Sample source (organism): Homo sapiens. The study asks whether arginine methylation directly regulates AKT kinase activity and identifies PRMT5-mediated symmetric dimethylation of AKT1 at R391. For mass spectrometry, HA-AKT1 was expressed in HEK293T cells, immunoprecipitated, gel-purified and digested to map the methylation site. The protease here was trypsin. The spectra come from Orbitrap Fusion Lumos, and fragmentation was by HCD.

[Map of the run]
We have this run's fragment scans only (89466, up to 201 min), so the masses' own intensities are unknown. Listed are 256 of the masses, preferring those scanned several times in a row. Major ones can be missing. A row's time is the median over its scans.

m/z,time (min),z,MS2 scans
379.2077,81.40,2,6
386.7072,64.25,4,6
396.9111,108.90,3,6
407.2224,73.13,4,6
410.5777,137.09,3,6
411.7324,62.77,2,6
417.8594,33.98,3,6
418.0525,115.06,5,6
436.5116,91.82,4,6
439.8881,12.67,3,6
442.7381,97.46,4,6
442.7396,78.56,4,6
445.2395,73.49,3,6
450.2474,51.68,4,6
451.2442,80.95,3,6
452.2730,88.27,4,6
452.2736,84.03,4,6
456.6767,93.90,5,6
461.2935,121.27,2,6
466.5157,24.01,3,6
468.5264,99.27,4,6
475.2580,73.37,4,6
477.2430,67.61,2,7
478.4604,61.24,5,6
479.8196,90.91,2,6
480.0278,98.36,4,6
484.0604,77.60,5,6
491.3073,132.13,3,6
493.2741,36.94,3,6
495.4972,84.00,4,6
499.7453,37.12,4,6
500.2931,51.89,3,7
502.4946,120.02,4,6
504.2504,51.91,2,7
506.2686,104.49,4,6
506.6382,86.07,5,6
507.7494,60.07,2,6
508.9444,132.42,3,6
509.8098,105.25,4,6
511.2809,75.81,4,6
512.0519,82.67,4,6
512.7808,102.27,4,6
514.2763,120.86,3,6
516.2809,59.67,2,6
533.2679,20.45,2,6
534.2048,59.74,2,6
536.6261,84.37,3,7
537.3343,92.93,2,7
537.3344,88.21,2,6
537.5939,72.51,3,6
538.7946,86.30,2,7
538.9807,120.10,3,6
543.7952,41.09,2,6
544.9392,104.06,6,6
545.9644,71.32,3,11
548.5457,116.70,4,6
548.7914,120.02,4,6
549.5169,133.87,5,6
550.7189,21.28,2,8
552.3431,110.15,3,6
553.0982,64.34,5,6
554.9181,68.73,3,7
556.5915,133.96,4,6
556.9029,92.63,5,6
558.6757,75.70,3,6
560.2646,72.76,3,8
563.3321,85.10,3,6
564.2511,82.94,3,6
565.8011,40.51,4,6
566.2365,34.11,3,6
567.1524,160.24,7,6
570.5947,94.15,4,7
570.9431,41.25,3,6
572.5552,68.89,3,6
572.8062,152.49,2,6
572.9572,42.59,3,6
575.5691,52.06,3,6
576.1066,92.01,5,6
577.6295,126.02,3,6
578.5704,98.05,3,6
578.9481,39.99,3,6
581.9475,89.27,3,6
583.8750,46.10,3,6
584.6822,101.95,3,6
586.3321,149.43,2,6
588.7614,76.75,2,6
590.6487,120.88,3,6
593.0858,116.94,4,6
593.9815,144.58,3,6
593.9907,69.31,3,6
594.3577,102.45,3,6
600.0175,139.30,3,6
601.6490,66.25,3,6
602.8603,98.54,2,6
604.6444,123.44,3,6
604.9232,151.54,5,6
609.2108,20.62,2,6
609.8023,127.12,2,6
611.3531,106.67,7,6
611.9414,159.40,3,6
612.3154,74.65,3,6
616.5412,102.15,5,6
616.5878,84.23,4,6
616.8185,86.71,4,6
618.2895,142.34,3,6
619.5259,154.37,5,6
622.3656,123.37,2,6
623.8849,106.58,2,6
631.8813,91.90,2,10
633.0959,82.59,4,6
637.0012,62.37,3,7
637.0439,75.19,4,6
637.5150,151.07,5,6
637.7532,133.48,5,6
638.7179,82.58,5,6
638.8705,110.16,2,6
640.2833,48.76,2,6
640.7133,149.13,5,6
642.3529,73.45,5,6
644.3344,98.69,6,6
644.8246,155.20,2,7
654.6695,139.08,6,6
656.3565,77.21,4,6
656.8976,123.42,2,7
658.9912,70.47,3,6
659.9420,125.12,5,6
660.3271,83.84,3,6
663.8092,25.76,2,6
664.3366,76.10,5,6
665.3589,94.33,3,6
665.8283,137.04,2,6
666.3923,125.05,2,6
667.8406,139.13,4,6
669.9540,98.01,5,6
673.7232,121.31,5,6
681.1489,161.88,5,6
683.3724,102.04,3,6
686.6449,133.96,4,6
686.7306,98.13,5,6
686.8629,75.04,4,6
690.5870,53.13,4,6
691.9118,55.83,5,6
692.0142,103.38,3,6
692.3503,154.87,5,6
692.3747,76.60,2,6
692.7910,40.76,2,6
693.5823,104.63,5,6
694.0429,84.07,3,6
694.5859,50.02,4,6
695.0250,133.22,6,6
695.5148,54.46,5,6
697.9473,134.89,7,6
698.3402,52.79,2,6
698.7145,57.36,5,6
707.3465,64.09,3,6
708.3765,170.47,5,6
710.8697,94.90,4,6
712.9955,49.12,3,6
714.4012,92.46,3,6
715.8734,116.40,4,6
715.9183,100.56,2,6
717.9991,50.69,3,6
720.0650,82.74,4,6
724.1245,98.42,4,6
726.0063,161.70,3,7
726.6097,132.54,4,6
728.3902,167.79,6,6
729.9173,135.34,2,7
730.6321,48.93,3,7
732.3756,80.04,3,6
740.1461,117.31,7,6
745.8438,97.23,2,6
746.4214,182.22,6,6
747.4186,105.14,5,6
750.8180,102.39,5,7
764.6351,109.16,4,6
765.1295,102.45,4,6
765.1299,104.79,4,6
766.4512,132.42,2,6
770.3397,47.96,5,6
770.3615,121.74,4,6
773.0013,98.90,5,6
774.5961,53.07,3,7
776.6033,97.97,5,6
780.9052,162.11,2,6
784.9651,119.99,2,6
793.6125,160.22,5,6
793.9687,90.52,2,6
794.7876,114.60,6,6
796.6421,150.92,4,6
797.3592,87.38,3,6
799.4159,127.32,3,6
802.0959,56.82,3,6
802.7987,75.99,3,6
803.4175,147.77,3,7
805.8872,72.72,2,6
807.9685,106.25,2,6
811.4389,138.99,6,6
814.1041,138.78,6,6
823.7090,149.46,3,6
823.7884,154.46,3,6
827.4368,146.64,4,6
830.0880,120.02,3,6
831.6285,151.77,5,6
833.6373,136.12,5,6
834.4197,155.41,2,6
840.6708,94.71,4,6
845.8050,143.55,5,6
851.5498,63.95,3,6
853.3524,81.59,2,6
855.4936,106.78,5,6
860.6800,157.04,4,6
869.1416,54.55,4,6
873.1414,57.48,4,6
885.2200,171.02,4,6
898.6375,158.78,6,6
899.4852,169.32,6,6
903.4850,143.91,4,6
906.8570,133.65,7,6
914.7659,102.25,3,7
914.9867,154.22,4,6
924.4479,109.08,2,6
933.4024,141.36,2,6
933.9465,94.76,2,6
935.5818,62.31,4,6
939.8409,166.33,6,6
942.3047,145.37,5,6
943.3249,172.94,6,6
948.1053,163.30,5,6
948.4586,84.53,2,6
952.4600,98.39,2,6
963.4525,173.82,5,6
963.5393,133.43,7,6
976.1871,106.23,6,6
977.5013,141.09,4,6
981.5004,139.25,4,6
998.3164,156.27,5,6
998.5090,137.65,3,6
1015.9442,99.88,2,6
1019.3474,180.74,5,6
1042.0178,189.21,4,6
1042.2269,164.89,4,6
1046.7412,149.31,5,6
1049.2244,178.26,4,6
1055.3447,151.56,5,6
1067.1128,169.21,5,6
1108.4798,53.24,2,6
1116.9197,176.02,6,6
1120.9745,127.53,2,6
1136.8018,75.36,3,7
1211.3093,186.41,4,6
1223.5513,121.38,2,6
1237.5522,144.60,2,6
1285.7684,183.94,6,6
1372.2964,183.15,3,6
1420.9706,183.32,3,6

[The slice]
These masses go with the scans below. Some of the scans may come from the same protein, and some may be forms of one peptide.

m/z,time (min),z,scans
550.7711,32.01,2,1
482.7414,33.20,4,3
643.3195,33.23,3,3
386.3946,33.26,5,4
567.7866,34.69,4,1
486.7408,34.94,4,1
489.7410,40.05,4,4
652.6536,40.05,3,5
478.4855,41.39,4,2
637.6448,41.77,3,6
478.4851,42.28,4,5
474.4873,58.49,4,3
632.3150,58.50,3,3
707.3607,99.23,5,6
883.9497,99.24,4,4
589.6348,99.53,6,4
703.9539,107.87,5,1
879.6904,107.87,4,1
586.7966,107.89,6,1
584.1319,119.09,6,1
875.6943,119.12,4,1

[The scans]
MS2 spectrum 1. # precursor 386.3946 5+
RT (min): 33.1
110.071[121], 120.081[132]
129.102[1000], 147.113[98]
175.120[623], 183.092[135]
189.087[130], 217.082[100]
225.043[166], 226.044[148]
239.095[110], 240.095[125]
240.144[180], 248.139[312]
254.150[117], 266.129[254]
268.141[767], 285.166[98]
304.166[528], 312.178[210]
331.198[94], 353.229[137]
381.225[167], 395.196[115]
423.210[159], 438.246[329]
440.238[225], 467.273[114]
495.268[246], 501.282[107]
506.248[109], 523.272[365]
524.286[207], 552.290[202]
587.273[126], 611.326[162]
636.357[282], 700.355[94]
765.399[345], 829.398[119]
Putative peptide: QRLGGGSEDAKEIM[+15.9949]QHR 90%
Source protein: RAC-alpha serine/threonine-protein kinase (AKT1, P31749)
Annotation: [(110.071, "Imm-H"), (175.120, "y1"), (189.087, "int(SE-CO)"), (217.082, "int(SE)"), (248.139, "b5-NH3++"), (268.141, "b2-NH3"), (285.166, "b2"), (312.178, "y2"), (381.225, "b3-NH3"), (423.210, "y3-NH3"), (438.246, "b4-NH3"), (440.238, "y3"), (495.268, "b5-NH3"), (523.272, "y4-CH4SO"), (552.290, "b6-NH3"), (587.273, "y4"), (636.357, "y5-CH4SO"), (700.355, "y5"), (765.399, "y6-CH4SO"), (829.398, "y6")]

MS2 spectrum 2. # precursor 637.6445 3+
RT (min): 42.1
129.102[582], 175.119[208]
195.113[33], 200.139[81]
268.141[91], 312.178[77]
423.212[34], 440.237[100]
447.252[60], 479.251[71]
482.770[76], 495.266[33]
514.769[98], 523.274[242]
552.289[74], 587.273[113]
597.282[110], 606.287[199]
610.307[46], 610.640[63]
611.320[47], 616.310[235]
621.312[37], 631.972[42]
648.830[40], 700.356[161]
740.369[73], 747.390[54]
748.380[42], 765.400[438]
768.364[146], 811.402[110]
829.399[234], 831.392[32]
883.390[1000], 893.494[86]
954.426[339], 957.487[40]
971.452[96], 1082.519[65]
Against scan 1, this peptide measures about 17.02 Da lighter. The peaks in common include scan 1's y1, y2, y3, y4, y5 and y6. Shifted by that mass: scan 1's b2 to 268.141.
Putative peptide: [-17.0265]-QRLGGGSEDAKEIM[+15.9949]QHR 99%
Source protein: RAC-alpha serine/threonine-protein kinase (AKT1, P31749)
Annotation: [(175.119, "y1"), (200.139, "int(AK)"), (268.141, "b2"), (312.178, "y2"), (423.212, "y3-NH3"), (440.237, "y3"), (447.252, "y7-CH4SO++"), (479.251, "y7++"), (482.770, "y8-CH4SO++"), (495.266, "b5"), (514.769, "y8++"), (523.274, "y4-CH4SO"), (552.289, "b6"), (587.273, "y4"), (597.282, "b12-H2O++"), (606.287, "b12++"), (616.310, "p-CH4SO+++"), (621.312, "b7-H2O"), (631.972, "p-NH3+++"), (700.356, "y5"), (740.369, "a8"), (765.400, "y6-CH4SO"), (768.364, "b8"), (829.399, "y6"), (883.390, "b9"), (893.494, "y7-CH4SO"), (954.426, "b10"), (957.487, "y7"), (1082.519, "b11")]

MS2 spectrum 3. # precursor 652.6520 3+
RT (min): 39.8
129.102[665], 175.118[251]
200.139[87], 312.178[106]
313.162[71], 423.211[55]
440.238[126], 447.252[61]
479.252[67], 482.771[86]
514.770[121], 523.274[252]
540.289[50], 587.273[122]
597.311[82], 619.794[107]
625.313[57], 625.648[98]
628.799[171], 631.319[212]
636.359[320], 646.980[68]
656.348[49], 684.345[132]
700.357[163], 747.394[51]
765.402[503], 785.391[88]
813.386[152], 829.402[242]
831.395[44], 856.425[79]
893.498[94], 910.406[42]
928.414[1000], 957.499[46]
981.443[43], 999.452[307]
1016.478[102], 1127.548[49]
Against scan 1, the neutral mass is about 28.00 Da heavier. Shared peaks include that scan's y1, y2, y3, y4, y5 and y6. Shifted by that mass: scan 1's b2 to 313.162.
Putative peptide: [+27.9949]-QRLGGGSEDAKEIM[+15.9949]QHR 90%
Source protein: RAC-alpha serine/threonine-protein kinase (AKT1, P31749)
Annotation: [(175.118, "y1"), (200.139, "int(AK)"), (312.178, "y2"), (313.162, "b2"), (423.211, "y3-NH3"), (440.238, "y3"), (447.252, "y7-CH4SO++"), (479.252, "y7++"), (482.771, "y8-CH4SO++"), (514.770, "y8++"), (523.274, "y4-CH4SO"), (540.289, "b5"), (587.273, "y4"), (597.311, "b6"), (619.794, "b12-H2O++"), (628.799, "b12++"), (631.319, "p-CH4SO+++"), (636.359, "y5-CH4SO"), (646.980, "p-NH3+++"), (656.348, "a7"), (684.345, "b7"), (700.357, "y5"), (765.402, "y6-CH4SO"), (785.391, "a8"), (813.386, "b8"), (829.402, "y6"), (893.498, "y7-CH4SO"), (910.406, "b9-H2O"), (928.414, "b9"), (957.499, "y7"), (981.443, "b10-H2O"), (999.452, "b10"), (1127.548, "b11")]

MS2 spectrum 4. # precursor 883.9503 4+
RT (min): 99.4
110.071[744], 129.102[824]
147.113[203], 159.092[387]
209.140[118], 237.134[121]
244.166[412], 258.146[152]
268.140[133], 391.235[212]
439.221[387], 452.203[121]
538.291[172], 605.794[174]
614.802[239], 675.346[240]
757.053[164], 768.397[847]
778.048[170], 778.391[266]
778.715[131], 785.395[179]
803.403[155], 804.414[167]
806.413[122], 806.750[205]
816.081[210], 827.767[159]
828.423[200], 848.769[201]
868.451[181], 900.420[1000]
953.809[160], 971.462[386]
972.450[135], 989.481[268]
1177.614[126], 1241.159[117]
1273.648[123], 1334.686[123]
Putative peptide: QRLGGGSEDAKEIM[+15.9949]QHRFFAGIVWQHVYEK 90%
Source protein: RAC-alpha serine/threonine-protein kinase (AKT1, P31749)
Annotation: [(110.071, "Imm-H"), (129.102, "y1-H2O"), (147.113, "y1"), (159.092, "Imm-W"), (209.140, "int(HV-CO)"), (237.134, "int(HV)"), (258.146, "y2-H2O"), (268.140, "b2-NH3"), (439.221, "y3"), (452.203, "int(WQH)"), (538.291, "y4"), (605.794, "b12-H2O++"), (614.802, "b12++"), (675.346, "y5"), (778.048, "b21+++"), (785.395, "b8"), (803.403, "y6"), (848.769, "b23+++"), (900.420, "b9"), (971.462, "b10"), (972.450, "y7-NH3"), (989.481, "y7")]

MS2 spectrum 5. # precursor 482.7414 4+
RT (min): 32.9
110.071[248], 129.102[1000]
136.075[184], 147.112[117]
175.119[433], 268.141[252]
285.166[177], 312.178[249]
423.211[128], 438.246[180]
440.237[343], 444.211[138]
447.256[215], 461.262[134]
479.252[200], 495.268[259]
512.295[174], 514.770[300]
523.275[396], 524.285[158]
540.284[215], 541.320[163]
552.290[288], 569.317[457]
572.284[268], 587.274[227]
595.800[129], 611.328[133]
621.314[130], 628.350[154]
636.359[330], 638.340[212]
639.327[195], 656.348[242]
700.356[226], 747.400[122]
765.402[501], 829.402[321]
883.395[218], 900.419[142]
Same neutral mass as scan 1, at another charge and at about the same time. Recurring here: that scan's b2, y1, y2, y3, y4, y5 and y6.
Putative peptide: QRLGGGSEDAKEIM[+15.9949]QHR 99%
Source protein: RAC-alpha serine/threonine-protein kinase (AKT1, P31749)
Annotation: [(110.071, "Imm-H"), (175.119, "y1"), (268.141, "b2-NH3"), (285.166, "b2"), (312.178, "y2"), (423.211, "y3-NH3"), (438.246, "b4-NH3"), (440.237, "y3"), (444.211, "int(EDAK)"), (479.252, "y7++"), (495.268, "b5-NH3"), (512.295, "b5"), (514.770, "y8++"), (523.275, "y4-CH4SO"), (540.284, "y9-CH4SO++"), (541.320, "a6"), (552.290, "b6-NH3"), (569.317, "b6"), (572.284, "y9++"), (587.274, "y4"), (628.350, "a7"), (636.359, "y5-CH4SO"), (638.340, "b7-H2O"), (639.327, "b7-NH3"), (656.348, "b7"), (700.356, "y5"), (765.402, "y6-CH4SO"), (829.402, "y6"), (883.395, "b9-NH3"), (900.419, "b9")]

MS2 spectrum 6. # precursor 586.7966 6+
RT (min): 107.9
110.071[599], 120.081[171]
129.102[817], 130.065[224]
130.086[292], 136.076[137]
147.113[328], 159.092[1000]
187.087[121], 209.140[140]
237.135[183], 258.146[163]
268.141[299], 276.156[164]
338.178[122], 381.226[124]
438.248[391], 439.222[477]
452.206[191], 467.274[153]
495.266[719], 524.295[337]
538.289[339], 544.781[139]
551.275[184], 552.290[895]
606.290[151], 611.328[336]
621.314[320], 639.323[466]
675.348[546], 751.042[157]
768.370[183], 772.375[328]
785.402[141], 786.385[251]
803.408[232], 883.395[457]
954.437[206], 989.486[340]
Compared with scan 4, the neutral mass is about 17.04 Da lighter. Shared peaks include scan 4's y1, y3, y4, y5, y6 and y7. Shifted by that mass, divided by the ion's charge: scan 4's b8 to 768.370, b9 to 883.395, b10 to 954.437, b12++ to 606.290, b21+++ to 772.375.
Putative peptide: [-17.0265]-QRLGGGSEDAKEIM[+15.9949]QHRFFAGIVWQHVYEK 99%
Source protein: RAC-alpha serine/threonine-protein kinase (AKT1, P31749)
Annotation: [(110.071, "Imm-H"), (120.081, "Imm-F"), (129.102, "y1-H2O"), (130.086, "y1-NH3"), (136.076, "Imm-Y"), (147.113, "y1"), (159.092, "Imm-W"), (209.140, "int(HV-CO)"), (237.135, "int(HV)"), (258.146, "y2-H2O"), (268.141, "b2"), (276.156, "y2"), (338.178, "y5++"), (381.226, "b3"), (438.248, "b4"), (439.222, "y3"), (452.206, "int(WQH)"), (467.274, "a5"), (495.266, "b5"), (524.295, "a6"), (538.289, "y4"), (544.781, "y8++"), (551.275, "int(VWQH)"), (552.290, "b6"), (606.290, "b12++"), (611.328, "a7"), (621.314, "b7-H2O"), (639.323, "b7"), (675.348, "y5"), (768.370, "b8"), (772.375, "b21+++"), (785.402, "y6-H2O"), (786.385, "y6-NH3"), (803.408, "y6"), (883.395, "b9"), (954.437, "b10"), (989.486, "y7")]

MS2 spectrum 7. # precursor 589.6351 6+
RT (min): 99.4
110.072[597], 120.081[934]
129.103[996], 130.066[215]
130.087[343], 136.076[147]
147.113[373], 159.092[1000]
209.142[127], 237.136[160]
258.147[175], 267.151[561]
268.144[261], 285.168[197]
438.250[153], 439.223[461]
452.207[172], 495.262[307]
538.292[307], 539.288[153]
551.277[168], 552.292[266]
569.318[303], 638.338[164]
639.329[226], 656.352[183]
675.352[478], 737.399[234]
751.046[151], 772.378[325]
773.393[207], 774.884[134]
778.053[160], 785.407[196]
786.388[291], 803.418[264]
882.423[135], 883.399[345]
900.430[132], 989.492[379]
Same neutral mass as scan 4, in a different charge state and at about the same time. Recurring here: scan 4's b9, b21+++, y1, y3, y4, y5, y6 and y7.
Putative peptide: QRLGGGSEDAKEIM[+15.9949]QHRFFAGIVWQHVYEK 90%
Source protein: RAC-alpha serine/threonine-protein kinase (AKT1, P31749)
Annotation: [(110.072, "Imm-H"), (120.081, "Imm-F"), (129.103, "y1-H2O"), (130.087, "y1-NH3"), (136.076, "Imm-Y"), (147.113, "y1"), (159.092, "Imm-W"), (209.142, "int(HV-CO)"), (237.136, "int(HV)"), (258.147, "y2-H2O"), (268.144, "b2-NH3"), (285.168, "b2"), (438.250, "b4-NH3"), (439.223, "y3"), (452.207, "int(WQH)"), (538.292, "y4"), (551.277, "int(VWQH)"), (552.292, "b6-NH3"), (569.318, "b6"), (638.338, "b7-H2O"), (639.329, "b7-NH3"), (656.352, "b7"), (675.352, "y5"), (778.053, "b21+++"), (785.407, "y6-H2O"), (786.388, "y6-NH3"), (803.418, "y6"), (883.399, "b9-NH3"), (900.430, "b9"), (989.492, "y7")]

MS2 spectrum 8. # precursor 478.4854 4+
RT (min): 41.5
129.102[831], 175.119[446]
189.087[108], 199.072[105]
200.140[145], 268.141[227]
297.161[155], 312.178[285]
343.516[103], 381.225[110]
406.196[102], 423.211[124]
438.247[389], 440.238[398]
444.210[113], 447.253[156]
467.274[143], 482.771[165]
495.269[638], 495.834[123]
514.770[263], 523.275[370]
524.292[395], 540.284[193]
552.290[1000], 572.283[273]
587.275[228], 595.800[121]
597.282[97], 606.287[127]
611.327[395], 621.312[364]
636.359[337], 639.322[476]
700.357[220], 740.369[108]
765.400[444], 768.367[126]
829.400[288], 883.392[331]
Same neutral mass as scan 2, at another charge. Recurring here: that scan's b12++, y1, y2, y3, y4, y5, y6 and y8++.
Putative peptide: [-17.0265]-QRLGGGSEDAKEIM[+15.9949]QHR 99%
Source protein: RAC-alpha serine/threonine-protein kinase (AKT1, P31749)
Annotation: [(175.119, "y1"), (200.140, "int(AK)"), (268.141, "b2"), (312.178, "y2"), (343.516, "y8+++"), (381.225, "b3"), (406.196, "y6-H2O++"), (423.211, "y3-NH3"), (438.247, "b4"), (440.238, "y3"), (444.210, "int(EDAK)"), (467.274, "a5"), (482.771, "y8-CH4SO++"), (495.269, "b5"), (514.770, "y8++"), (523.275, "y4-CH4SO"), (524.292, "a6"), (540.284, "y9-CH4SO++"), (552.290, "b6"), (572.283, "y9++"), (587.275, "y4"), (597.282, "b12-H2O++"), (606.287, "b12++"), (611.327, "a7"), (621.312, "b7-H2O"), (636.359, "y5-CH4SO"), (639.322, "b7"), (700.357, "y5"), (740.369, "a8"), (765.400, "y6-CH4SO"), (768.367, "b8"), (829.400, "y6"), (883.392, "b9")]

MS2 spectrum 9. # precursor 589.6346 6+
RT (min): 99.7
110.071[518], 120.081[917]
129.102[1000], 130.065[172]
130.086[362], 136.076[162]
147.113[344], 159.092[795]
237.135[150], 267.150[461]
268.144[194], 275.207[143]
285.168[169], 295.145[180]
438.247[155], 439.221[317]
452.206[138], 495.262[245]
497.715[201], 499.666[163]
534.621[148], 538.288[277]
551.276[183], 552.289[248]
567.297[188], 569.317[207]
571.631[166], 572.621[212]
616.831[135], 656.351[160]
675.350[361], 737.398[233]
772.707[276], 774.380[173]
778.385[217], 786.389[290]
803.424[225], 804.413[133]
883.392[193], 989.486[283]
Same precursor as scan 7 and at about the same time. Recurring here: scan 7's b2, b6, b7, y1, y3, y4, y5 and y7.
Putative peptide: QRLGGGSEDAKEIM[+15.9949]QHRFFAGIVWQHVYEK 90%
Source protein: RAC-alpha serine/threonine-protein kinase (AKT1, P31749)
Annotation: [(110.071, "Imm-H"), (120.081, "Imm-F"), (129.102, "y1-H2O"), (130.086, "y1-NH3"), (136.076, "Imm-Y"), (147.113, "y1"), (159.092, "Imm-W"), (237.135, "int(HV)"), (267.150, "int(FF-CO)"), (268.144, "b2-NH3"), (285.168, "b2"), (295.145, "int(FF)"), (438.247, "b4-NH3"), (439.221, "y3"), (452.206, "int(WQH)"), (538.288, "y4"), (551.276, "int(VWQH)"), (552.289, "b6-NH3"), (569.317, "b6"), (656.351, "b7"), (675.350, "y5"), (786.389, "y6-NH3"), (803.424, "y13-H2O++"), (883.392, "b9-NH3"), (989.486, "y7")]

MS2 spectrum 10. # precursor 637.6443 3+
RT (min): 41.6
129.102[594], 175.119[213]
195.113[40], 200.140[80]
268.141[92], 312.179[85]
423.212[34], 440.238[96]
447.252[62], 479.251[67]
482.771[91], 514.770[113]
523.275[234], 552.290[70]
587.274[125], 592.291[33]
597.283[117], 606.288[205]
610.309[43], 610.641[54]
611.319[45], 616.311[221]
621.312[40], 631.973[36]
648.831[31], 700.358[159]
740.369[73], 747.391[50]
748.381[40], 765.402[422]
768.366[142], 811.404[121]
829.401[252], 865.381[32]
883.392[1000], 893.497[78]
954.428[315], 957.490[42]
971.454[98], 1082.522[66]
Same precursor as scan 2. Shared peaks include scan 2's y2, y3, y4, y5, y6, y7, y7++ and y8++.
Putative peptide: [-17.0265]-QRLGGGSEDAKEIM[+15.9949]QHR 99%
Source protein: RAC-alpha serine/threonine-protein kinase (AKT1, P31749)
Annotation: [(175.119, "y1"), (200.140, "int(AK)"), (268.141, "b2"), (312.179, "y2"), (423.212, "y3-NH3"), (440.238, "y3"), (447.252, "y7-CH4SO++"), (479.251, "y7++"), (482.771, "y8-CH4SO++"), (514.770, "y8++"), (523.275, "y4-CH4SO"), (552.290, "b6"), (587.274, "y4"), (597.283, "b12-H2O++"), (606.288, "b12++"), (616.311, "p-CH4SO+++"), (621.312, "b7-H2O"), (631.973, "p-NH3+++"), (700.358, "y5"), (740.369, "a8"), (765.402, "y6-CH4SO"), (768.366, "b8"), (829.401, "y6"), (865.381, "b9-H2O"), (883.392, "b9"), (893.497, "y7-CH4SO"), (954.428, "b10"), (957.490, "y7"), (1082.522, "b11")]

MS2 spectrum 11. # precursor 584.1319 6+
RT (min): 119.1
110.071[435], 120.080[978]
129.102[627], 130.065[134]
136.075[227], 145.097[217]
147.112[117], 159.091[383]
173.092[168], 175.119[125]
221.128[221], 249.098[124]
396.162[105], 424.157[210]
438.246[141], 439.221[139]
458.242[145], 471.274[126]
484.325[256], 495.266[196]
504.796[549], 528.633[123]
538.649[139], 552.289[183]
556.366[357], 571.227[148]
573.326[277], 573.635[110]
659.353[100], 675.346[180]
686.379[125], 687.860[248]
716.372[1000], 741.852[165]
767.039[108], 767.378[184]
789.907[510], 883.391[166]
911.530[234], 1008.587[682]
Compared with scan 6, the neutral mass is about 15.99 Da lighter. Shared peaks include that scan's b4, b5, b6, b9, y1, y3 and y5. Shifted by that mass, divided by the ion's charge: scan 6's b21+++ to 767.039.
Putative peptide: [-17.0265]-QRLGGGSEDAKEIMQHRFFAGIVWQHVYEK 90%
Source protein: RAC-alpha serine/threonine-protein kinase (AKT1, P31749)
Annotation: [(110.071, "Imm-H"), (120.080, "Imm-F"), (129.102, "y1-H2O"), (136.075, "Imm-Y"), (147.112, "y1"), (159.091, "Imm-W"), (438.246, "b4"), (439.221, "y3"), (495.266, "b5"), (552.289, "b6"), (675.346, "y5"), (767.039, "b21+++"), (767.378, "b21+++ isotope"), (883.391, "b9")]

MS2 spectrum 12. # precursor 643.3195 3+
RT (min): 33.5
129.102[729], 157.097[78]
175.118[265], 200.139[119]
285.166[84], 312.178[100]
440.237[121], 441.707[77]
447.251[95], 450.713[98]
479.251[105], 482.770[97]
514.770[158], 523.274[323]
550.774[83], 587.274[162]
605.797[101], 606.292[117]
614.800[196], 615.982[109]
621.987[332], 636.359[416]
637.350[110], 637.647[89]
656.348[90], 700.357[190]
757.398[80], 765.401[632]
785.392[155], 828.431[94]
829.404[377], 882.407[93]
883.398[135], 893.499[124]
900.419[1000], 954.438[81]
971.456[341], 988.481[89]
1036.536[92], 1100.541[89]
The same neutral mass as scan 1, at another charge and at about the same time. Recurring here: that scan's b2, y1, y2, y3, y4, y5 and y6.
Putative peptide: QRLGGGSEDAKEIM[+15.9949]QHR 99%
Source protein: RAC-alpha serine/threonine-protein kinase (AKT1, P31749)
Annotation: [(175.118, "y1"), (200.139, "int(AK)"), (285.166, "b2"), (312.178, "y2"), (440.237, "y3"), (441.707, "b9-H2O++"), (447.251, "y7-CH4SO++"), (450.713, "b9++"), (479.251, "y7++"), (482.770, "y8-CH4SO++"), (514.770, "y8++"), (523.274, "y4-CH4SO"), (587.274, "y4"), (605.797, "b12-H2O++"), (606.292, "b12-NH3++"), (614.800, "b12++"), (621.987, "p-CH4SO+++"), (636.359, "y5-CH4SO"), (637.647, "p-NH3+++"), (656.348, "b7"), (700.357, "y5"), (757.398, "a8"), (765.401, "y6-CH4SO"), (785.392, "b8"), (829.404, "y6"), (882.407, "b9-H2O"), (883.398, "b9-NH3"), (893.499, "y7-CH4SO"), (900.419, "b9"), (954.438, "b10-NH3"), (971.456, "b10")]

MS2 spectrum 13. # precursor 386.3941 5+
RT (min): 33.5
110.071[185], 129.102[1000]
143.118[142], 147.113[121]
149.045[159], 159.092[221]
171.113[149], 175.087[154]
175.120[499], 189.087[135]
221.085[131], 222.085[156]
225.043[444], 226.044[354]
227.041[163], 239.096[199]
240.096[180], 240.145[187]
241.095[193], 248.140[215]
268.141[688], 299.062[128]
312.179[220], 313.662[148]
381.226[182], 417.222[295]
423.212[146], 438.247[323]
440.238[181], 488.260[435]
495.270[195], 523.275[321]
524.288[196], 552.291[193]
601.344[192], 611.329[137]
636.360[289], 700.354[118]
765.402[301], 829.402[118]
The same neutral mass as scan 5, at another charge. The peaks in common include scan 5's y1, y2, y3, y5 and y6.
Putative peptide: QRLGGGSEDAKEIM[+15.9949]QHR 90%
Source protein: RAC-alpha serine/threonine-protein kinase (AKT1, P31749)
Annotation: [(110.071, "Imm-H"), (175.120, "y1"), (248.140, "b5-NH3++"), (268.141, "b2-NH3"), (312.179, "y2"), (381.226, "b3-NH3"), (423.212, "y3-NH3"), (438.247, "b4-NH3"), (440.238, "y3"), (495.270, "b5-NH3"), (523.275, "y4-CH4SO"), (552.291, "b6-NH3"), (636.360, "y5-CH4SO"), (700.354, "y5"), (765.402, "y6-CH4SO"), (829.402, "y6")]

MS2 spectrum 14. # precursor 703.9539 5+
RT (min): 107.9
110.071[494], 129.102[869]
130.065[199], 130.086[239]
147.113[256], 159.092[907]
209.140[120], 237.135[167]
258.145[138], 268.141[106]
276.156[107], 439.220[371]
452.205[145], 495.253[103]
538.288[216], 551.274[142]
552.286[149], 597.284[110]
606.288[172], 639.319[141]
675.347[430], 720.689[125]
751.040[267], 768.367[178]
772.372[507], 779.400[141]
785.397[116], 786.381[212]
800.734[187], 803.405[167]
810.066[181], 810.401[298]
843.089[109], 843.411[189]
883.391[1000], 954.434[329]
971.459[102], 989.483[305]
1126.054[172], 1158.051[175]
Same neutral mass as scan 6, at another charge and at about the same time. The peaks in common include scan 6's b21+++, y1, y2, y3, y4, y5, y6 and y7.
Putative peptide: [-17.0265]-QRLGGGSEDAKEIM[+15.9949]QHRFFAGIVWQHVYEK 99%
Source protein: RAC-alpha serine/threonine-protein kinase (AKT1, P31749)
Annotation: [(110.071, "Imm-H"), (129.102, "y1-H2O"), (130.086, "y1-NH3"), (147.113, "y1"), (159.092, "Imm-W"), (209.140, "int(HV-CO)"), (237.135, "int(HV)"), (258.145, "y2-H2O"), (268.141, "b2"), (276.156, "y2"), (439.220, "y3"), (452.205, "int(WQH)"), (538.288, "y4"), (551.274, "int(VWQH)"), (552.286, "b6"), (597.284, "b12-H2O++"), (606.288, "b12++"), (639.319, "b7"), (675.347, "y5"), (768.367, "b8"), (772.372, "b21+++"), (785.397, "y6-H2O"), (786.381, "y6-NH3"), (803.405, "y6"), (810.066, "b22+++"), (810.401, "b22+++ isotope"), (843.089, "b23+++"), (883.391, "b9"), (954.434, "b10"), (989.483, "y7"), (1158.051, "b21++")]

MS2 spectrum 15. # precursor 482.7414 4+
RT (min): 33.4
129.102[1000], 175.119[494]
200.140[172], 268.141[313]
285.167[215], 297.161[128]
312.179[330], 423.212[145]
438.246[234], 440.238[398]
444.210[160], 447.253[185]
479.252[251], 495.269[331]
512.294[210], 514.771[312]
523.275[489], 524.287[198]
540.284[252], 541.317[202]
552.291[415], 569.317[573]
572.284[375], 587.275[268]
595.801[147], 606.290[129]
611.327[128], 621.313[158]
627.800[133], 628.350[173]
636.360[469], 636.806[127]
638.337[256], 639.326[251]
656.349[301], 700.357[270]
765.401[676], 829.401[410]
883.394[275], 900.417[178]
The same precursor as scan 5. Shared peaks include that scan's y2, y3, y4, y5, y6, y7++, y8++ and y9++.
Putative peptide: QRLGGGSEDAKEIM[+15.9949]QHR 99%
Source protein: RAC-alpha serine/threonine-protein kinase (AKT1, P31749)
Annotation: [(175.119, "y1"), (200.140, "int(AK)"), (268.141, "b2-NH3"), (285.167, "b2"), (312.179, "y2"), (423.212, "y3-NH3"), (438.246, "b4-NH3"), (440.238, "y3"), (444.210, "int(EDAK)"), (447.253, "y7-CH4SO++"), (479.252, "y7++"), (495.269, "b5-NH3"), (512.294, "b5"), (514.771, "y8++"), (523.275, "y4-CH4SO"), (540.284, "y9-CH4SO++"), (552.291, "b6-NH3"), (569.317, "b6"), (572.284, "y9++"), (587.275, "y4"), (606.290, "b12-NH3++"), (627.800, "y10-H2O++"), (628.350, "a7"), (636.360, "y5-CH4SO"), (636.806, "y10++"), (638.337, "b7-H2O"), (639.326, "b7-NH3"), (656.349, "b7"), (700.357, "y5"), (765.401, "y6-CH4SO"), (829.401, "y6"), (883.394, "b9-NH3"), (900.417, "b9")]

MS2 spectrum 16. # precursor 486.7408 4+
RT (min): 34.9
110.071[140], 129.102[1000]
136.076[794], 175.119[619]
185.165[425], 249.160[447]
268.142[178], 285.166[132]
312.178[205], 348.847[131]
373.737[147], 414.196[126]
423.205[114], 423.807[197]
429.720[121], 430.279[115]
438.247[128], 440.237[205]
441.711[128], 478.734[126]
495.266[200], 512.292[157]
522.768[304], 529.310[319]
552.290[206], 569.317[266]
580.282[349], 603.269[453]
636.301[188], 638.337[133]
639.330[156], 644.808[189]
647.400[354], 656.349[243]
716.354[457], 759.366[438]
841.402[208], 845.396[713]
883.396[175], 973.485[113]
Against scan 12, this peptide measures about 16.00 Da heavier. Shared peaks include scan 12's b2, b7, y1, y2 and y3. Shifted by that mass, divided by the ion's charge: scan 12's y4 to 603.269, y5 to 716.354, y6 to 845.396, y8++ to 522.768.
Putative peptide: QRLGGGSEDAKEIM[+31.9898]QHR 90%
Source protein: RAC-alpha serine/threonine-protein kinase (AKT1, P31749)
Annotation: [(110.071, "Imm-H"), (175.119, "y1"), (268.142, "b2-NH3"), (285.166, "b2"), (312.178, "y2"), (348.847, "y8+++"), (414.196, "y6-H2O++"), (423.205, "y6++"), (438.247, "b4-NH3"), (440.237, "y3"), (441.711, "b9-H2O++"), (478.734, "y7-NH3++"), (495.266, "b5-NH3"), (512.292, "b5"), (522.768, "y8++"), (552.290, "b6-NH3"), (569.317, "b6"), (580.282, "y9++"), (603.269, "y4"), (638.337, "b7-H2O"), (639.330, "b7-NH3"), (644.808, "y10++"), (656.349, "b7"), (716.354, "y5"), (845.396, "y6"), (883.396, "b9-NH3"), (973.485, "y7")]

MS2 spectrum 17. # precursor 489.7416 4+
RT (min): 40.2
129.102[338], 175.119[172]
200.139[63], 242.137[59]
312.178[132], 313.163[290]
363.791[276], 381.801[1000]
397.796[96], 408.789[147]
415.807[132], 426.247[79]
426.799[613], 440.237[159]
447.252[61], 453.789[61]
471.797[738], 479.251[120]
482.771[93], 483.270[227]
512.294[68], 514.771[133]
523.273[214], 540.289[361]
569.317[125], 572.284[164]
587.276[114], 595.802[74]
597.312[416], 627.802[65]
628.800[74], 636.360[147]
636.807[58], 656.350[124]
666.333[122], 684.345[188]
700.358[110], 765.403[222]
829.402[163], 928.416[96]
Same neutral mass as scan 3, in a different charge state and at about the same time. The peaks in common include scan 3's y1, y2, y3, y4, y5, y6, y7++ and y8++.
Putative peptide: [+27.9949]-QRLGGGSEDAKEIM[+15.9949]QHR 90%
Source protein: RAC-alpha serine/threonine-protein kinase (AKT1, P31749)
Annotation: [(175.119, "y1"), (200.139, "int(AK)"), (242.137, "b4++"), (312.178, "y2"), (313.163, "b2"), (426.247, "b3"), (440.237, "y3"), (447.252, "y7-CH4SO++"), (479.251, "y7++"), (482.771, "y8-CH4SO++"), (483.270, "b4"), (512.294, "a5"), (514.771, "y8++"), (523.273, "y4-CH4SO"), (540.289, "b5"), (569.317, "a6"), (572.284, "y9++"), (587.276, "y4"), (597.312, "b6"), (627.802, "y10-H2O++"), (628.800, "b12++"), (636.360, "y5-CH4SO"), (636.807, "y10++"), (656.350, "a7"), (666.333, "b7-H2O"), (684.345, "b7"), (700.358, "y5"), (765.403, "y6-CH4SO"), (829.402, "y6"), (928.416, "b9")]

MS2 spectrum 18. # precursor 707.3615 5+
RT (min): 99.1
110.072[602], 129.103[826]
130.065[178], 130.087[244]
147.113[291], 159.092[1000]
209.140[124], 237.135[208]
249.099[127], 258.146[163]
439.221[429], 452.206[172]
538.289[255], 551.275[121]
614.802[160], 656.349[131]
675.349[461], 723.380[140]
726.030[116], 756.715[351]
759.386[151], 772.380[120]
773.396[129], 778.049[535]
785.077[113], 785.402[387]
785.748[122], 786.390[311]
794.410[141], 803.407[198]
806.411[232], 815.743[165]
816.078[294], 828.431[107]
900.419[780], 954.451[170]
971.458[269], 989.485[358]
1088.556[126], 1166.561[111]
Same neutral mass as scan 4, at another charge and at about the same time. The peaks in common include scan 4's b12++, b21+++, y1, y3, y4, y5, y6 and y7.
Putative peptide: QRLGGGSEDAKEIM[+15.9949]QHRFFAGIVWQHVYEK 90%
Source protein: RAC-alpha serine/threonine-protein kinase (AKT1, P31749)
Annotation: [(110.072, "Imm-H"), (129.103, "y1-H2O"), (130.087, "y1-NH3"), (147.113, "y1"), (159.092, "Imm-W"), (209.140, "int(HV-CO)"), (237.135, "int(HV)"), (258.146, "y2-H2O"), (439.221, "y3"), (452.206, "int(WQH)"), (538.289, "y4"), (551.275, "int(VWQH)"), (614.802, "b12++"), (656.349, "b7"), (675.349, "y5"), (778.049, "b21+++"), (803.407, "y6"), (815.743, "b22+++"), (816.078, "b22+++ isotope"), (900.419, "b9"), (971.458, "b10"), (989.485, "y7"), (1088.556, "y8"), (1166.561, "b21++")]

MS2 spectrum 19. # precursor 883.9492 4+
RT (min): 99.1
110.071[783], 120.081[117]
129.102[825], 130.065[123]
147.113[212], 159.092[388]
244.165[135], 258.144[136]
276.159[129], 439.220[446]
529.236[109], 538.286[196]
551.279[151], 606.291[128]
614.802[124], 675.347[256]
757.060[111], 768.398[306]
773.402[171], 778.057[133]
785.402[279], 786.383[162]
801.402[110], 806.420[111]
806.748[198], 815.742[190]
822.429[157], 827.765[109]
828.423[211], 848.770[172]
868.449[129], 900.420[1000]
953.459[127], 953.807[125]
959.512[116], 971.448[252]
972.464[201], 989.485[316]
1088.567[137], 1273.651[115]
The same neutral mass as scan 7, in a different charge state and at about the same time. The peaks in common include that scan's b9, b21+++, y1, y3, y4, y5 and y7.
Putative peptide: QRLGGGSEDAKEIM[+15.9949]QHRFFAGIVWQHVYEK 90%
Source protein: RAC-alpha serine/threonine-protein kinase (AKT1, P31749)
Annotation: [(110.071, "Imm-H"), (120.081, "Imm-F"), (129.102, "y1-H2O"), (147.113, "y1"), (159.092, "Imm-W"), (258.144, "y2-H2O"), (276.159, "y2"), (439.220, "y3"), (538.286, "y4"), (606.291, "b12-NH3++"), (614.802, "b12++"), (675.347, "y5"), (778.057, "b21+++"), (785.402, "b8"), (786.383, "y6-NH3"), (815.742, "b22+++"), (848.770, "b23+++"), (900.420, "b9"), (953.459, "b25+++"), (971.448, "b10"), (972.464, "y7-NH3"), (989.485, "y7"), (1088.567, "y8")]

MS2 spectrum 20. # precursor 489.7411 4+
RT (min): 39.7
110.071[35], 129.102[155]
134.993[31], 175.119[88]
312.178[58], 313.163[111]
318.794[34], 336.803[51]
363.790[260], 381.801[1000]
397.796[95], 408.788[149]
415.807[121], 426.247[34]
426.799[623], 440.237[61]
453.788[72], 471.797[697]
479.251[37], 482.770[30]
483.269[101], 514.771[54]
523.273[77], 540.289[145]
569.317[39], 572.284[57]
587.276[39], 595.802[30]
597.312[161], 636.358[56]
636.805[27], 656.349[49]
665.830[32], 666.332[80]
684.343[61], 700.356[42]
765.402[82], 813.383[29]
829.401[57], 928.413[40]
The same neutral mass as scan 3, at another charge and at about the same time. Shared peaks include that scan's y1, y2, y3, y4, y5, y6, y7++ and y8++.
Putative peptide: [+27.9949]-QRLGGGSEDAKEIM[+15.9949]QHR 90%
Source protein: RAC-alpha serine/threonine-protein kinase (AKT1, P31749)
Annotation: [(110.071, "Imm-H"), (175.119, "y1"), (312.178, "y2"), (313.163, "b2"), (426.247, "b3"), (440.237, "y3"), (479.251, "y7++"), (482.770, "y8-CH4SO++"), (483.269, "b4"), (514.771, "y8++"), (523.273, "y4-CH4SO"), (540.289, "b5"), (569.317, "a6"), (572.284, "y9++"), (587.276, "y4"), (597.312, "b6"), (636.358, "y5-CH4SO"), (636.805, "y10++"), (656.349, "a7"), (666.332, "b7-H2O"), (684.343, "b7"), (700.356, "y5"), (765.402, "y6-CH4SO"), (813.383, "b8"), (829.401, "y6"), (928.413, "b9")]

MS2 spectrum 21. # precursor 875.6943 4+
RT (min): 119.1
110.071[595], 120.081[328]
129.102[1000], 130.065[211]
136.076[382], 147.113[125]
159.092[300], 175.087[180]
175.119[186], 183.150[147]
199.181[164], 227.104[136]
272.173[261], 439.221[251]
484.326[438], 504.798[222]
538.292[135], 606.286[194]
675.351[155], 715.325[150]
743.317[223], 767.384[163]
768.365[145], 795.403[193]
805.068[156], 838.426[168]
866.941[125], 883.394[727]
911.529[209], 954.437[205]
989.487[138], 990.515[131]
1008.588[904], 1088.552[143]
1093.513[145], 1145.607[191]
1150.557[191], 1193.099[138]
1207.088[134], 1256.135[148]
The same neutral mass as scan 11, at another charge and at about the same time. Recurring here: that scan's b9, y1, y3 and y5.
Putative peptide: [-17.0265]-QRLGGGSEDAKEIMQHRFFAGIVWQHVYEK 90%
Source protein: RAC-alpha serine/threonine-protein kinase (AKT1, P31749)
Annotation: [(110.071, "Imm-H"), (120.081, "Imm-F"), (129.102, "y1-H2O"), (136.076, "Imm-Y"), (147.113, "y1"), (159.092, "Imm-W"), (439.221, "y3"), (538.292, "y4"), (606.286, "b12++"), (675.351, "y5"), (768.365, "b8"), (883.394, "b9"), (954.437, "b10"), (989.487, "y7"), (1088.552, "y8"), (1256.135, "b23++")]

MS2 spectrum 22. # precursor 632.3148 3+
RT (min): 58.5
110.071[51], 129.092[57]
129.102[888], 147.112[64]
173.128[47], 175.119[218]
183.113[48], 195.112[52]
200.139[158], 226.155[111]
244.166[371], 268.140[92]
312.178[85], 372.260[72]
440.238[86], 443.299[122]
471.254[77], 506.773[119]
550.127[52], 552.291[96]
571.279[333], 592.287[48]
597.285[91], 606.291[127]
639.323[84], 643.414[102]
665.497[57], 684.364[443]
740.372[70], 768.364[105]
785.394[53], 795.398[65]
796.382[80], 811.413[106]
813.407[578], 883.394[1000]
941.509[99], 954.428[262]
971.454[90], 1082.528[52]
Against scan 10, this peptide measures about 15.99 Da lighter. Shared peaks include that scan's b8, b9, b10, b11, b12++, y1, y2 and y3. Moved by the same mass, divided by the ion's charge: that scan's y4 to 571.279, y5 to 684.364, y6 to 813.407, y7 to 941.509, y7++ to 471.254.
Putative peptide: [-17.0265]-QRLGGGSEDAKEIMQHR 99%
Source protein: RAC-alpha serine/threonine-protein kinase (AKT1, P31749)
Annotation: [(110.071, "Imm-H"), (175.119, "y1"), (200.139, "int(AK)"), (268.140, "b2"), (312.178, "y2"), (440.238, "y3"), (471.254, "y7++"), (506.773, "y8++"), (552.291, "b6"), (571.279, "y4"), (597.285, "b12-H2O++"), (606.291, "b12++"), (639.323, "b7"), (684.364, "y5"), (740.372, "a8"), (768.364, "b8"), (795.398, "y6-H2O"), (796.382, "y6-NH3"), (813.407, "y6"), (883.394, "b9"), (941.509, "y7"), (954.428, "b10"), (1082.528, "b11")]

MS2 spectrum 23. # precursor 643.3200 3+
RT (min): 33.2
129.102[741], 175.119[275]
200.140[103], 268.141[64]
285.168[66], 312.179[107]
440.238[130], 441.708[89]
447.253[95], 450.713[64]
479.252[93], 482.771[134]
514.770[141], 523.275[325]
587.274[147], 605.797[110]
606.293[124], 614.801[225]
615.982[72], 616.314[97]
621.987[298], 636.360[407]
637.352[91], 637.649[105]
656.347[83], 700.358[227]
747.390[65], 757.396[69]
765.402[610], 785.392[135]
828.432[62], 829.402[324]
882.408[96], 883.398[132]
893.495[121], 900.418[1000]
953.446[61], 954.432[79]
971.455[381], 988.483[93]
Same precursor as scan 12 and at about the same time. Recurring here: that scan's y1, y2, y3, y4, y5, y6, y7++ and y8++.
Putative peptide: QRLGGGSEDAKEIM[+15.9949]QHR 99%
Source protein: RAC-alpha serine/threonine-protein kinase (AKT1, P31749)
Annotation: [(175.119, "y1"), (200.140, "int(AK)"), (268.141, "b2-NH3"), (285.168, "b2"), (312.179, "y2"), (440.238, "y3"), (441.708, "b9-H2O++"), (447.253, "y7-CH4SO++"), (450.713, "b9++"), (479.252, "y7++"), (482.771, "y8-CH4SO++"), (514.770, "y8++"), (523.275, "y4-CH4SO"), (587.274, "y4"), (605.797, "b12-H2O++"), (606.293, "b12-NH3++"), (614.801, "b12++"), (621.987, "p-CH4SO+++"), (636.360, "y5-CH4SO"), (637.649, "p-NH3+++"), (656.347, "b7"), (700.358, "y5"), (757.396, "a8"), (765.402, "y6-CH4SO"), (785.392, "b8"), (829.402, "y6"), (882.408, "b9-H2O"), (883.398, "b9-NH3"), (893.495, "y7-CH4SO"), (900.418, "b9"), (953.446, "b10-H2O"), (954.432, "b10-NH3"), (971.455, "b10")]

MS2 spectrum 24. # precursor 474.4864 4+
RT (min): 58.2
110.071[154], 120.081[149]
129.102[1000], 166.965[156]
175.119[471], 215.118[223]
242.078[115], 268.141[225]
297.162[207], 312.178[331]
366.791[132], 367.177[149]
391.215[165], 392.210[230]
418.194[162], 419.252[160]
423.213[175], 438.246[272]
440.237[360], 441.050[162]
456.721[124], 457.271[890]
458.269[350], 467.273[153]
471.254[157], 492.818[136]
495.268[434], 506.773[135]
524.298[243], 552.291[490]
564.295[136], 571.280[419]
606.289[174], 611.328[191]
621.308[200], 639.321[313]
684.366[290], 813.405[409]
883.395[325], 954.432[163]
Same neutral mass as scan 22, in a different charge state and at about the same time. The peaks in common include scan 22's y1, y2, y3, y4, y5, y6, y7++ and y8++.
Putative peptide: [-17.0265]-QRLGGGSEDAKEIMQHR 99%
Source protein: RAC-alpha serine/threonine-protein kinase (AKT1, P31749)
Annotation: [(110.071, "Imm-H"), (175.119, "y1"), (268.141, "b2"), (312.178, "y2"), (423.213, "y3-NH3"), (438.246, "b4"), (440.237, "y3"), (467.273, "a5"), (471.254, "y7++"), (495.268, "b5"), (506.773, "y8++"), (524.298, "a6"), (552.291, "b6"), (571.280, "y4"), (606.289, "b12++"), (611.328, "a7"), (621.308, "b7-H2O"), (639.321, "b7"), (684.366, "y5"), (813.405, "y6"), (883.395, "b9"), (954.432, "b10")]

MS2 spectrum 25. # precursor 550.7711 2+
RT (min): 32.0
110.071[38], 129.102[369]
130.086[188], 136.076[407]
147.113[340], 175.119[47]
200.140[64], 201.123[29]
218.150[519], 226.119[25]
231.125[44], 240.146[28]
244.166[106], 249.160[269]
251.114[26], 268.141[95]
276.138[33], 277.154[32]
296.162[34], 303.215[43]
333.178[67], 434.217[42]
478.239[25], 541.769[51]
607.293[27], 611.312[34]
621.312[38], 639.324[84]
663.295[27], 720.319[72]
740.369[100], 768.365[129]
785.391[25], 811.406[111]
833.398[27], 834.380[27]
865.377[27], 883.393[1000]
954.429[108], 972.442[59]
Compared with scan 24, the neutral mass is about 794.39 Da lighter. Shared peaks include that scan's b2, b7, b9 and b10.
Putative peptide: [-17.0265]-QRLGGGSEDAK 99%
Source protein: RAC-alpha serine/threonine-protein kinase (AKT1, P31749)
Annotation: [(129.102, "y1-H2O"), (130.086, "y1-NH3"), (147.113, "y1"), (200.140, "y2-H2O"), (201.123, "y2-NH3"), (218.150, "y2"), (240.146, "a2"), (251.114, "b2-NH3"), (268.141, "b2"), (333.178, "y3"), (478.239, "b5-NH3"), (541.769, "p-H2O++"), (621.312, "b7-H2O"), (639.324, "b7"), (663.295, "y7"), (720.319, "y8"), (740.369, "a8"), (768.365, "b8"), (833.398, "y9"), (865.377, "b9-H2O"), (883.393, "b9"), (954.429, "b10")]

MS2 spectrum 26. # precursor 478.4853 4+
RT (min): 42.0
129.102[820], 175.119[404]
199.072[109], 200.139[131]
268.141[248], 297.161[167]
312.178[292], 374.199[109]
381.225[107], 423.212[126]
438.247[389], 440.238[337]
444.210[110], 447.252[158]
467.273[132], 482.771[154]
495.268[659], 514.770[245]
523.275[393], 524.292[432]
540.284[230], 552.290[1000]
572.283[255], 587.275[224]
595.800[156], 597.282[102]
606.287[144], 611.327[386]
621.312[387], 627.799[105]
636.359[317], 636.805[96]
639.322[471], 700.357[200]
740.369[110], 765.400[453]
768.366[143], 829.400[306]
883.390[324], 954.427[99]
Same precursor as scan 8. Shared peaks include that scan's y1, y2, y3, y4, y5, y6, y8++ and y9++.
Putative peptide: [-17.0265]-QRLGGGSEDAKEIM[+15.9949]QHR 99%
Source protein: RAC-alpha serine/threonine-protein kinase (AKT1, P31749)
Annotation: [(175.119, "y1"), (200.139, "int(AK)"), (268.141, "b2"), (312.178, "y2"), (381.225, "b3"), (423.212, "y3-NH3"), (438.247, "b4"), (440.238, "y3"), (444.210, "int(EDAK)"), (467.273, "a5"), (482.771, "y8-CH4SO++"), (495.268, "b5"), (514.770, "y8++"), (523.275, "y4-CH4SO"), (524.292, "a6"), (540.284, "y9-CH4SO++"), (552.290, "b6"), (572.283, "y9++"), (587.275, "y4"), (597.282, "b12-H2O++"), (606.287, "b12++"), (611.327, "a7"), (621.312, "b7-H2O"), (627.799, "y10-H2O++"), (636.359, "y5-CH4SO"), (636.805, "y10++"), (639.322, "b7"), (700.357, "y5"), (740.369, "a8"), (765.400, "y6-CH4SO"), (768.366, "b8"), (829.400, "y6"), (883.390, "b9"), (954.427, "b10")]

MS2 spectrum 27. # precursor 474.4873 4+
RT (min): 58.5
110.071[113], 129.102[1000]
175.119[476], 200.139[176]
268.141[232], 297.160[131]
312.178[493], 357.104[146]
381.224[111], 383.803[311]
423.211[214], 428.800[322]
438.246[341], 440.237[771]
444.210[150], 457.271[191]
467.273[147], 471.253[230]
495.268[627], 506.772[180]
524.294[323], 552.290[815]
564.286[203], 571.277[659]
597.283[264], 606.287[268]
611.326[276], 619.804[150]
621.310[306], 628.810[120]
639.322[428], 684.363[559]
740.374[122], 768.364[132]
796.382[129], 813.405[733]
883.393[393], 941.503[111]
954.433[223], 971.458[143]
The same neutral mass as scan 22, in a different charge state and at about the same time. Recurring here: that scan's y2, y3, y4, y5, y6, y7, y7++ and y8++.
Putative peptide: [-17.0265]-QRLGGGSEDAKEIMQHR 99%
Source protein: RAC-alpha serine/threonine-protein kinase (AKT1, P31749)
Annotation: [(110.071, "Imm-H"), (175.119, "y1"), (200.139, "int(AK)"), (268.141, "b2"), (312.178, "y2"), (381.224, "b3"), (423.211, "y3-NH3"), (438.246, "b4"), (440.237, "y3"), (444.210, "int(EDAK)"), (467.273, "a5"), (471.253, "y7++"), (495.268, "b5"), (506.772, "y8++"), (524.294, "a6"), (552.290, "b6"), (564.286, "y9++"), (571.277, "y4"), (597.283, "b12-H2O++"), (606.287, "b12++"), (611.326, "a7"), (619.804, "y10-H2O++"), (621.310, "b7-H2O"), (628.810, "y10++"), (639.322, "b7"), (684.363, "y5"), (740.374, "a8"), (768.364, "b8"), (796.382, "y6-NH3"), (813.405, "y6"), (883.393, "b9"), (941.503, "y7"), (954.433, "b10")]

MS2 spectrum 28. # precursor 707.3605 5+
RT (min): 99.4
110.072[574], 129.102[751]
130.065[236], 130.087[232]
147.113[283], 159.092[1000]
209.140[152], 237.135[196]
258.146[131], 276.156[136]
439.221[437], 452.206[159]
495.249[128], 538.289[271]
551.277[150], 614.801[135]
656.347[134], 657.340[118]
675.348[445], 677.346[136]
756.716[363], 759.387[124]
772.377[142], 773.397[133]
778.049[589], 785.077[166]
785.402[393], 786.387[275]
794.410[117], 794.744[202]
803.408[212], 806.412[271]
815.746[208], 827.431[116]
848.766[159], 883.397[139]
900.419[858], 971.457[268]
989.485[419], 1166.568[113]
The same neutral mass as scan 7, at another charge and at about the same time. Shared peaks include that scan's b9, b21+++, y1, y3, y4, y5, y6 and y7.
Putative peptide: QRLGGGSEDAKEIM[+15.9949]QHRFFAGIVWQHVYEK 90%
Source protein: RAC-alpha serine/threonine-protein kinase (AKT1, P31749)
Annotation: [(110.072, "Imm-H"), (129.102, "y1-H2O"), (130.087, "y1-NH3"), (147.113, "y1"), (159.092, "Imm-W"), (209.140, "int(HV-CO)"), (237.135, "int(HV)"), (258.146, "y2-H2O"), (276.156, "y2"), (439.221, "y3"), (452.206, "int(WQH)"), (495.249, "y7++"), (538.289, "y4"), (551.277, "int(VWQH)"), (614.801, "b12++"), (656.347, "b7"), (657.340, "y5-H2O"), (675.348, "y5"), (778.049, "b21+++"), (786.387, "y6-NH3"), (803.408, "y6"), (815.746, "b22+++"), (848.766, "b23+++"), (883.397, "b9-NH3"), (900.419, "b9"), (971.457, "b10"), (989.485, "y7"), (1166.568, "b21++")]

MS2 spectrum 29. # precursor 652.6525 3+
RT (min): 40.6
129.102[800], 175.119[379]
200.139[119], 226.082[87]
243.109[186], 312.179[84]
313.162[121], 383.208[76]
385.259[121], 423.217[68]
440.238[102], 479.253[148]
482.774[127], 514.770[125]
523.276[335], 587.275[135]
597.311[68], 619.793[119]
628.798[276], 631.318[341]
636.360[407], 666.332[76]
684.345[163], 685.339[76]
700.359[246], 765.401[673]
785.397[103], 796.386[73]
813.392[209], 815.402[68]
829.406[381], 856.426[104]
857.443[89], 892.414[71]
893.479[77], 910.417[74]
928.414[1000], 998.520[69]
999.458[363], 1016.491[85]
The same neutral mass as scan 20, at another charge. The peaks in common include that scan's y1, y2, y3, y4, y5, y6, y7++ and y8++.
Putative peptide: [+27.9949]-QRLGGGSEDAKEIM[+15.9949]QHR 90%
Source protein: RAC-alpha serine/threonine-protein kinase (AKT1, P31749)
Annotation: [(175.119, "y1"), (200.139, "int(AK)"), (312.179, "y2"), (313.162, "b2"), (423.217, "y3-NH3"), (440.238, "y3"), (479.253, "y7++"), (482.774, "y8-CH4SO++"), (514.770, "y8++"), (523.276, "y4-CH4SO"), (587.275, "y4"), (597.311, "b6"), (619.793, "b12-H2O++"), (628.798, "b12++"), (631.318, "p-CH4SO+++"), (636.360, "y5-CH4SO"), (666.332, "b7-H2O"), (684.345, "b7"), (685.339, "b13++"), (700.359, "y5"), (765.401, "y6-CH4SO"), (785.397, "a8"), (813.392, "b8"), (829.406, "y6"), (910.417, "b9-H2O"), (928.414, "b9"), (999.458, "b10")]

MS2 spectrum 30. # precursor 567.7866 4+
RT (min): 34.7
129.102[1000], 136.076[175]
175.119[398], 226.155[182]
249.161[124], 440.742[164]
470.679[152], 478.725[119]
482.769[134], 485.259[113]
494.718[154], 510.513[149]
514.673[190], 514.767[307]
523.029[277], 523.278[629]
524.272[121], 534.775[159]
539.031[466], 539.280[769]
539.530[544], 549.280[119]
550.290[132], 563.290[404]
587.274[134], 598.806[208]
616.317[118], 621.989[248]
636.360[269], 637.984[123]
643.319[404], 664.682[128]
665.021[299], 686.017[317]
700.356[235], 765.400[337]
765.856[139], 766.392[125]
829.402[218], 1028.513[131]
Compared with scan 23, this peptide measures about 340.18 Da heavier. The peaks in common include scan 23's y1, y4, y5, y6 and y8++.
Putative peptide: DPKQRLGGGSEDAKEIM[+15.9949]QHR 90%
Source protein: RAC-alpha serine/threonine-protein kinase (AKT1, P31749)
Annotation: [(175.119, "y1"), (482.769, "y8-CH4SO++"), (514.767, "y8++"), (523.278, "y4-CH4SO"), (539.031, "y19++++"), (539.280, "y19++++ isotope"), (539.530, "y19++++ 2nd isotope"), (563.290, "b11++"), (587.274, "y4"), (636.360, "y5-CH4SO"), (643.319, "y17+++"), (686.017, "y18+++"), (700.356, "y5"), (765.400, "y6-CH4SO"), (765.856, "y14++"), (829.402, "y6")]

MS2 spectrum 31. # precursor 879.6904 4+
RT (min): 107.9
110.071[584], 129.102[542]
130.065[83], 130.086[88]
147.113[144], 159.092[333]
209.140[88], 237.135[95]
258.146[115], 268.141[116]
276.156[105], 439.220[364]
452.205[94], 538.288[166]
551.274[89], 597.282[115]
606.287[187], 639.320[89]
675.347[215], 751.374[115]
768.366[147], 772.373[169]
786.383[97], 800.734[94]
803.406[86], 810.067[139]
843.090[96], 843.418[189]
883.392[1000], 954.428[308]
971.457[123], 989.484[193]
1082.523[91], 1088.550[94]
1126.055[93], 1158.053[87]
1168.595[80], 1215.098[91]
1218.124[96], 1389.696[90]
The same neutral mass as scan 14, at another charge and at about the same time. Recurring here: that scan's b23+++, y1, y2, y3, y4, y5, y6 and y7.
Putative peptide: [-17.0265]-QRLGGGSEDAKEIM[+15.9949]QHRFFAGIVWQHVYEK 99%
Source protein: RAC-alpha serine/threonine-protein kinase (AKT1, P31749)
Annotation: [(110.071, "Imm-H"), (129.102, "y1-H2O"), (130.086, "y1-NH3"), (147.113, "y1"), (159.092, "Imm-W"), (209.140, "int(HV-CO)"), (237.135, "int(HV)"), (258.146, "y2-H2O"), (268.141, "b2"), (276.156, "y2"), (439.220, "y3"), (452.205, "int(WQH)"), (538.288, "y4"), (551.274, "int(VWQH)"), (597.282, "b12-H2O++"), (606.287, "b12++"), (639.320, "b7"), (675.347, "y5"), (768.366, "b8"), (772.373, "b21+++"), (786.383, "y6-NH3"), (803.406, "y6"), (810.067, "b22+++"), (843.090, "b23+++"), (843.418, "b23+++ isotope"), (883.392, "b9"), (954.428, "b10"), (989.484, "y7"), (1082.523, "b11"), (1088.550, "y8"), (1158.053, "b21++")]

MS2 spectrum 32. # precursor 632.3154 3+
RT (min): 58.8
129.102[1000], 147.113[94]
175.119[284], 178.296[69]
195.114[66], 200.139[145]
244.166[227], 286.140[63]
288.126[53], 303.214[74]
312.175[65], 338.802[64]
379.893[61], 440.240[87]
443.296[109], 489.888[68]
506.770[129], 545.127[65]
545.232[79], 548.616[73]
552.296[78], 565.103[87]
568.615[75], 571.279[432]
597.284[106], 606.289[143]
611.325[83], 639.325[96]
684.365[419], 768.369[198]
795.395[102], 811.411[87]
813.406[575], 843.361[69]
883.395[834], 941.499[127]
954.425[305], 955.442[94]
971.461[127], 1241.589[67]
Same precursor as scan 22 and at about the same time. Shared peaks include scan 22's y1, y2, y3, y4, y5, y6, y7 and y8++.
Putative peptide: [-17.0265]-QRLGGGSEDAKEIMQHR 99%
Source protein: RAC-alpha serine/threonine-protein kinase (AKT1, P31749)
Annotation: [(175.119, "y1"), (200.139, "int(AK)"), (286.140, "y4++"), (312.175, "y2"), (440.240, "y3"), (506.770, "y8++"), (552.296, "b6"), (571.279, "y4"), (597.284, "b12-H2O++"), (606.289, "b12++"), (611.325, "a7"), (639.325, "b7"), (684.365, "y5"), (768.369, "b8"), (795.395, "y6-H2O"), (813.406, "y6"), (883.395, "b9"), (941.499, "y7"), (954.425, "b10")]

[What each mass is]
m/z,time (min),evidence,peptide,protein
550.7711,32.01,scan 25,[-17.0265]-QRLGGGSEDAK,AKT1
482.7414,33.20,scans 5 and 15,QRLGGGSEDAKEIM[+15.9949]QHR,AKT1
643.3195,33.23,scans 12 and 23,QRLGGGSEDAKEIM[+15.9949]QHR,AKT1
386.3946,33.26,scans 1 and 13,QRLGGGSEDAKEIM[+15.9949]QHR,AKT1
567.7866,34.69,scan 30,DPKQRLGGGSEDAKEIM[+15.9949]QHR,AKT1
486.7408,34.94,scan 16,QRLGGGSEDAKEIM[+31.9898]QHR,AKT1
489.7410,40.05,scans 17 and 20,[+27.9949]-QRLGGGSEDAKEIM[+15.9949]QHR,AKT1
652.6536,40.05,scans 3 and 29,[+27.9949]-QRLGGGSEDAKEIM[+15.9949]QHR,AKT1
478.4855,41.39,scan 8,[-17.0265]-QRLGGGSEDAKEIM[+15.9949]QHR,AKT1
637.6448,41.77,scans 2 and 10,[-17.0265]-QRLGGGSEDAKEIM[+15.9949]QHR,AKT1
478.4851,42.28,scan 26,[-17.0265]-QRLGGGSEDAKEIM[+15.9949]QHR,AKT1
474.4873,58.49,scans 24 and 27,[-17.0265]-QRLGGGSEDAKEIMQHR,AKT1
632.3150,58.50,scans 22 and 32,[-17.0265]-QRLGGGSEDAKEIMQHR,AKT1
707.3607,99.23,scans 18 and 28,QRLGGGSEDAKEIM[+15.9949]QHRFFAGIVWQHVYEK,AKT1
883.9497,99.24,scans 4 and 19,QRLGGGSEDAKEIM[+15.9949]QHRFFAGIVWQHVYEK,AKT1
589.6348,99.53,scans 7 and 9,QRLGGGSEDAKEIM[+15.9949]QHRFFAGIVWQHVYEK,AKT1
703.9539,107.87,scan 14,[-17.0265]-QRLGGGSEDAKEIM[+15.9949]QHRFFAGIVWQHVYEK,AKT1
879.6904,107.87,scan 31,[-17.0265]-QRLGGGSEDAKEIM[+15.9949]QHRFFAGIVWQHVYEK,AKT1
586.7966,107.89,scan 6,[-17.0265]-QRLGGGSEDAKEIM[+15.9949]QHRFFAGIVWQHVYEK,AKT1
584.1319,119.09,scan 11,[-17.0265]-QRLGGGSEDAKEIMQHRFFAGIVWQHVYEK,AKT1
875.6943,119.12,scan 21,[-17.0265]-QRLGGGSEDAKEIMQHRFFAGIVWQHVYEK,AKT1

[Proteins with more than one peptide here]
- Scans 1, 2, 3, 4, 5, 6, 7, 8, 9, 10, 11, 12, 13, 14, 15, 16, 17, 18, 19, 20, 21, 22, 23, 24, 25, 26, 27, 28, 29, 30, 31 and 32: 4 peptides of RAC-alpha serine/threonine-protein kinase (AKT1, P31749). These scans cover residues 387-419 of its 480 residues.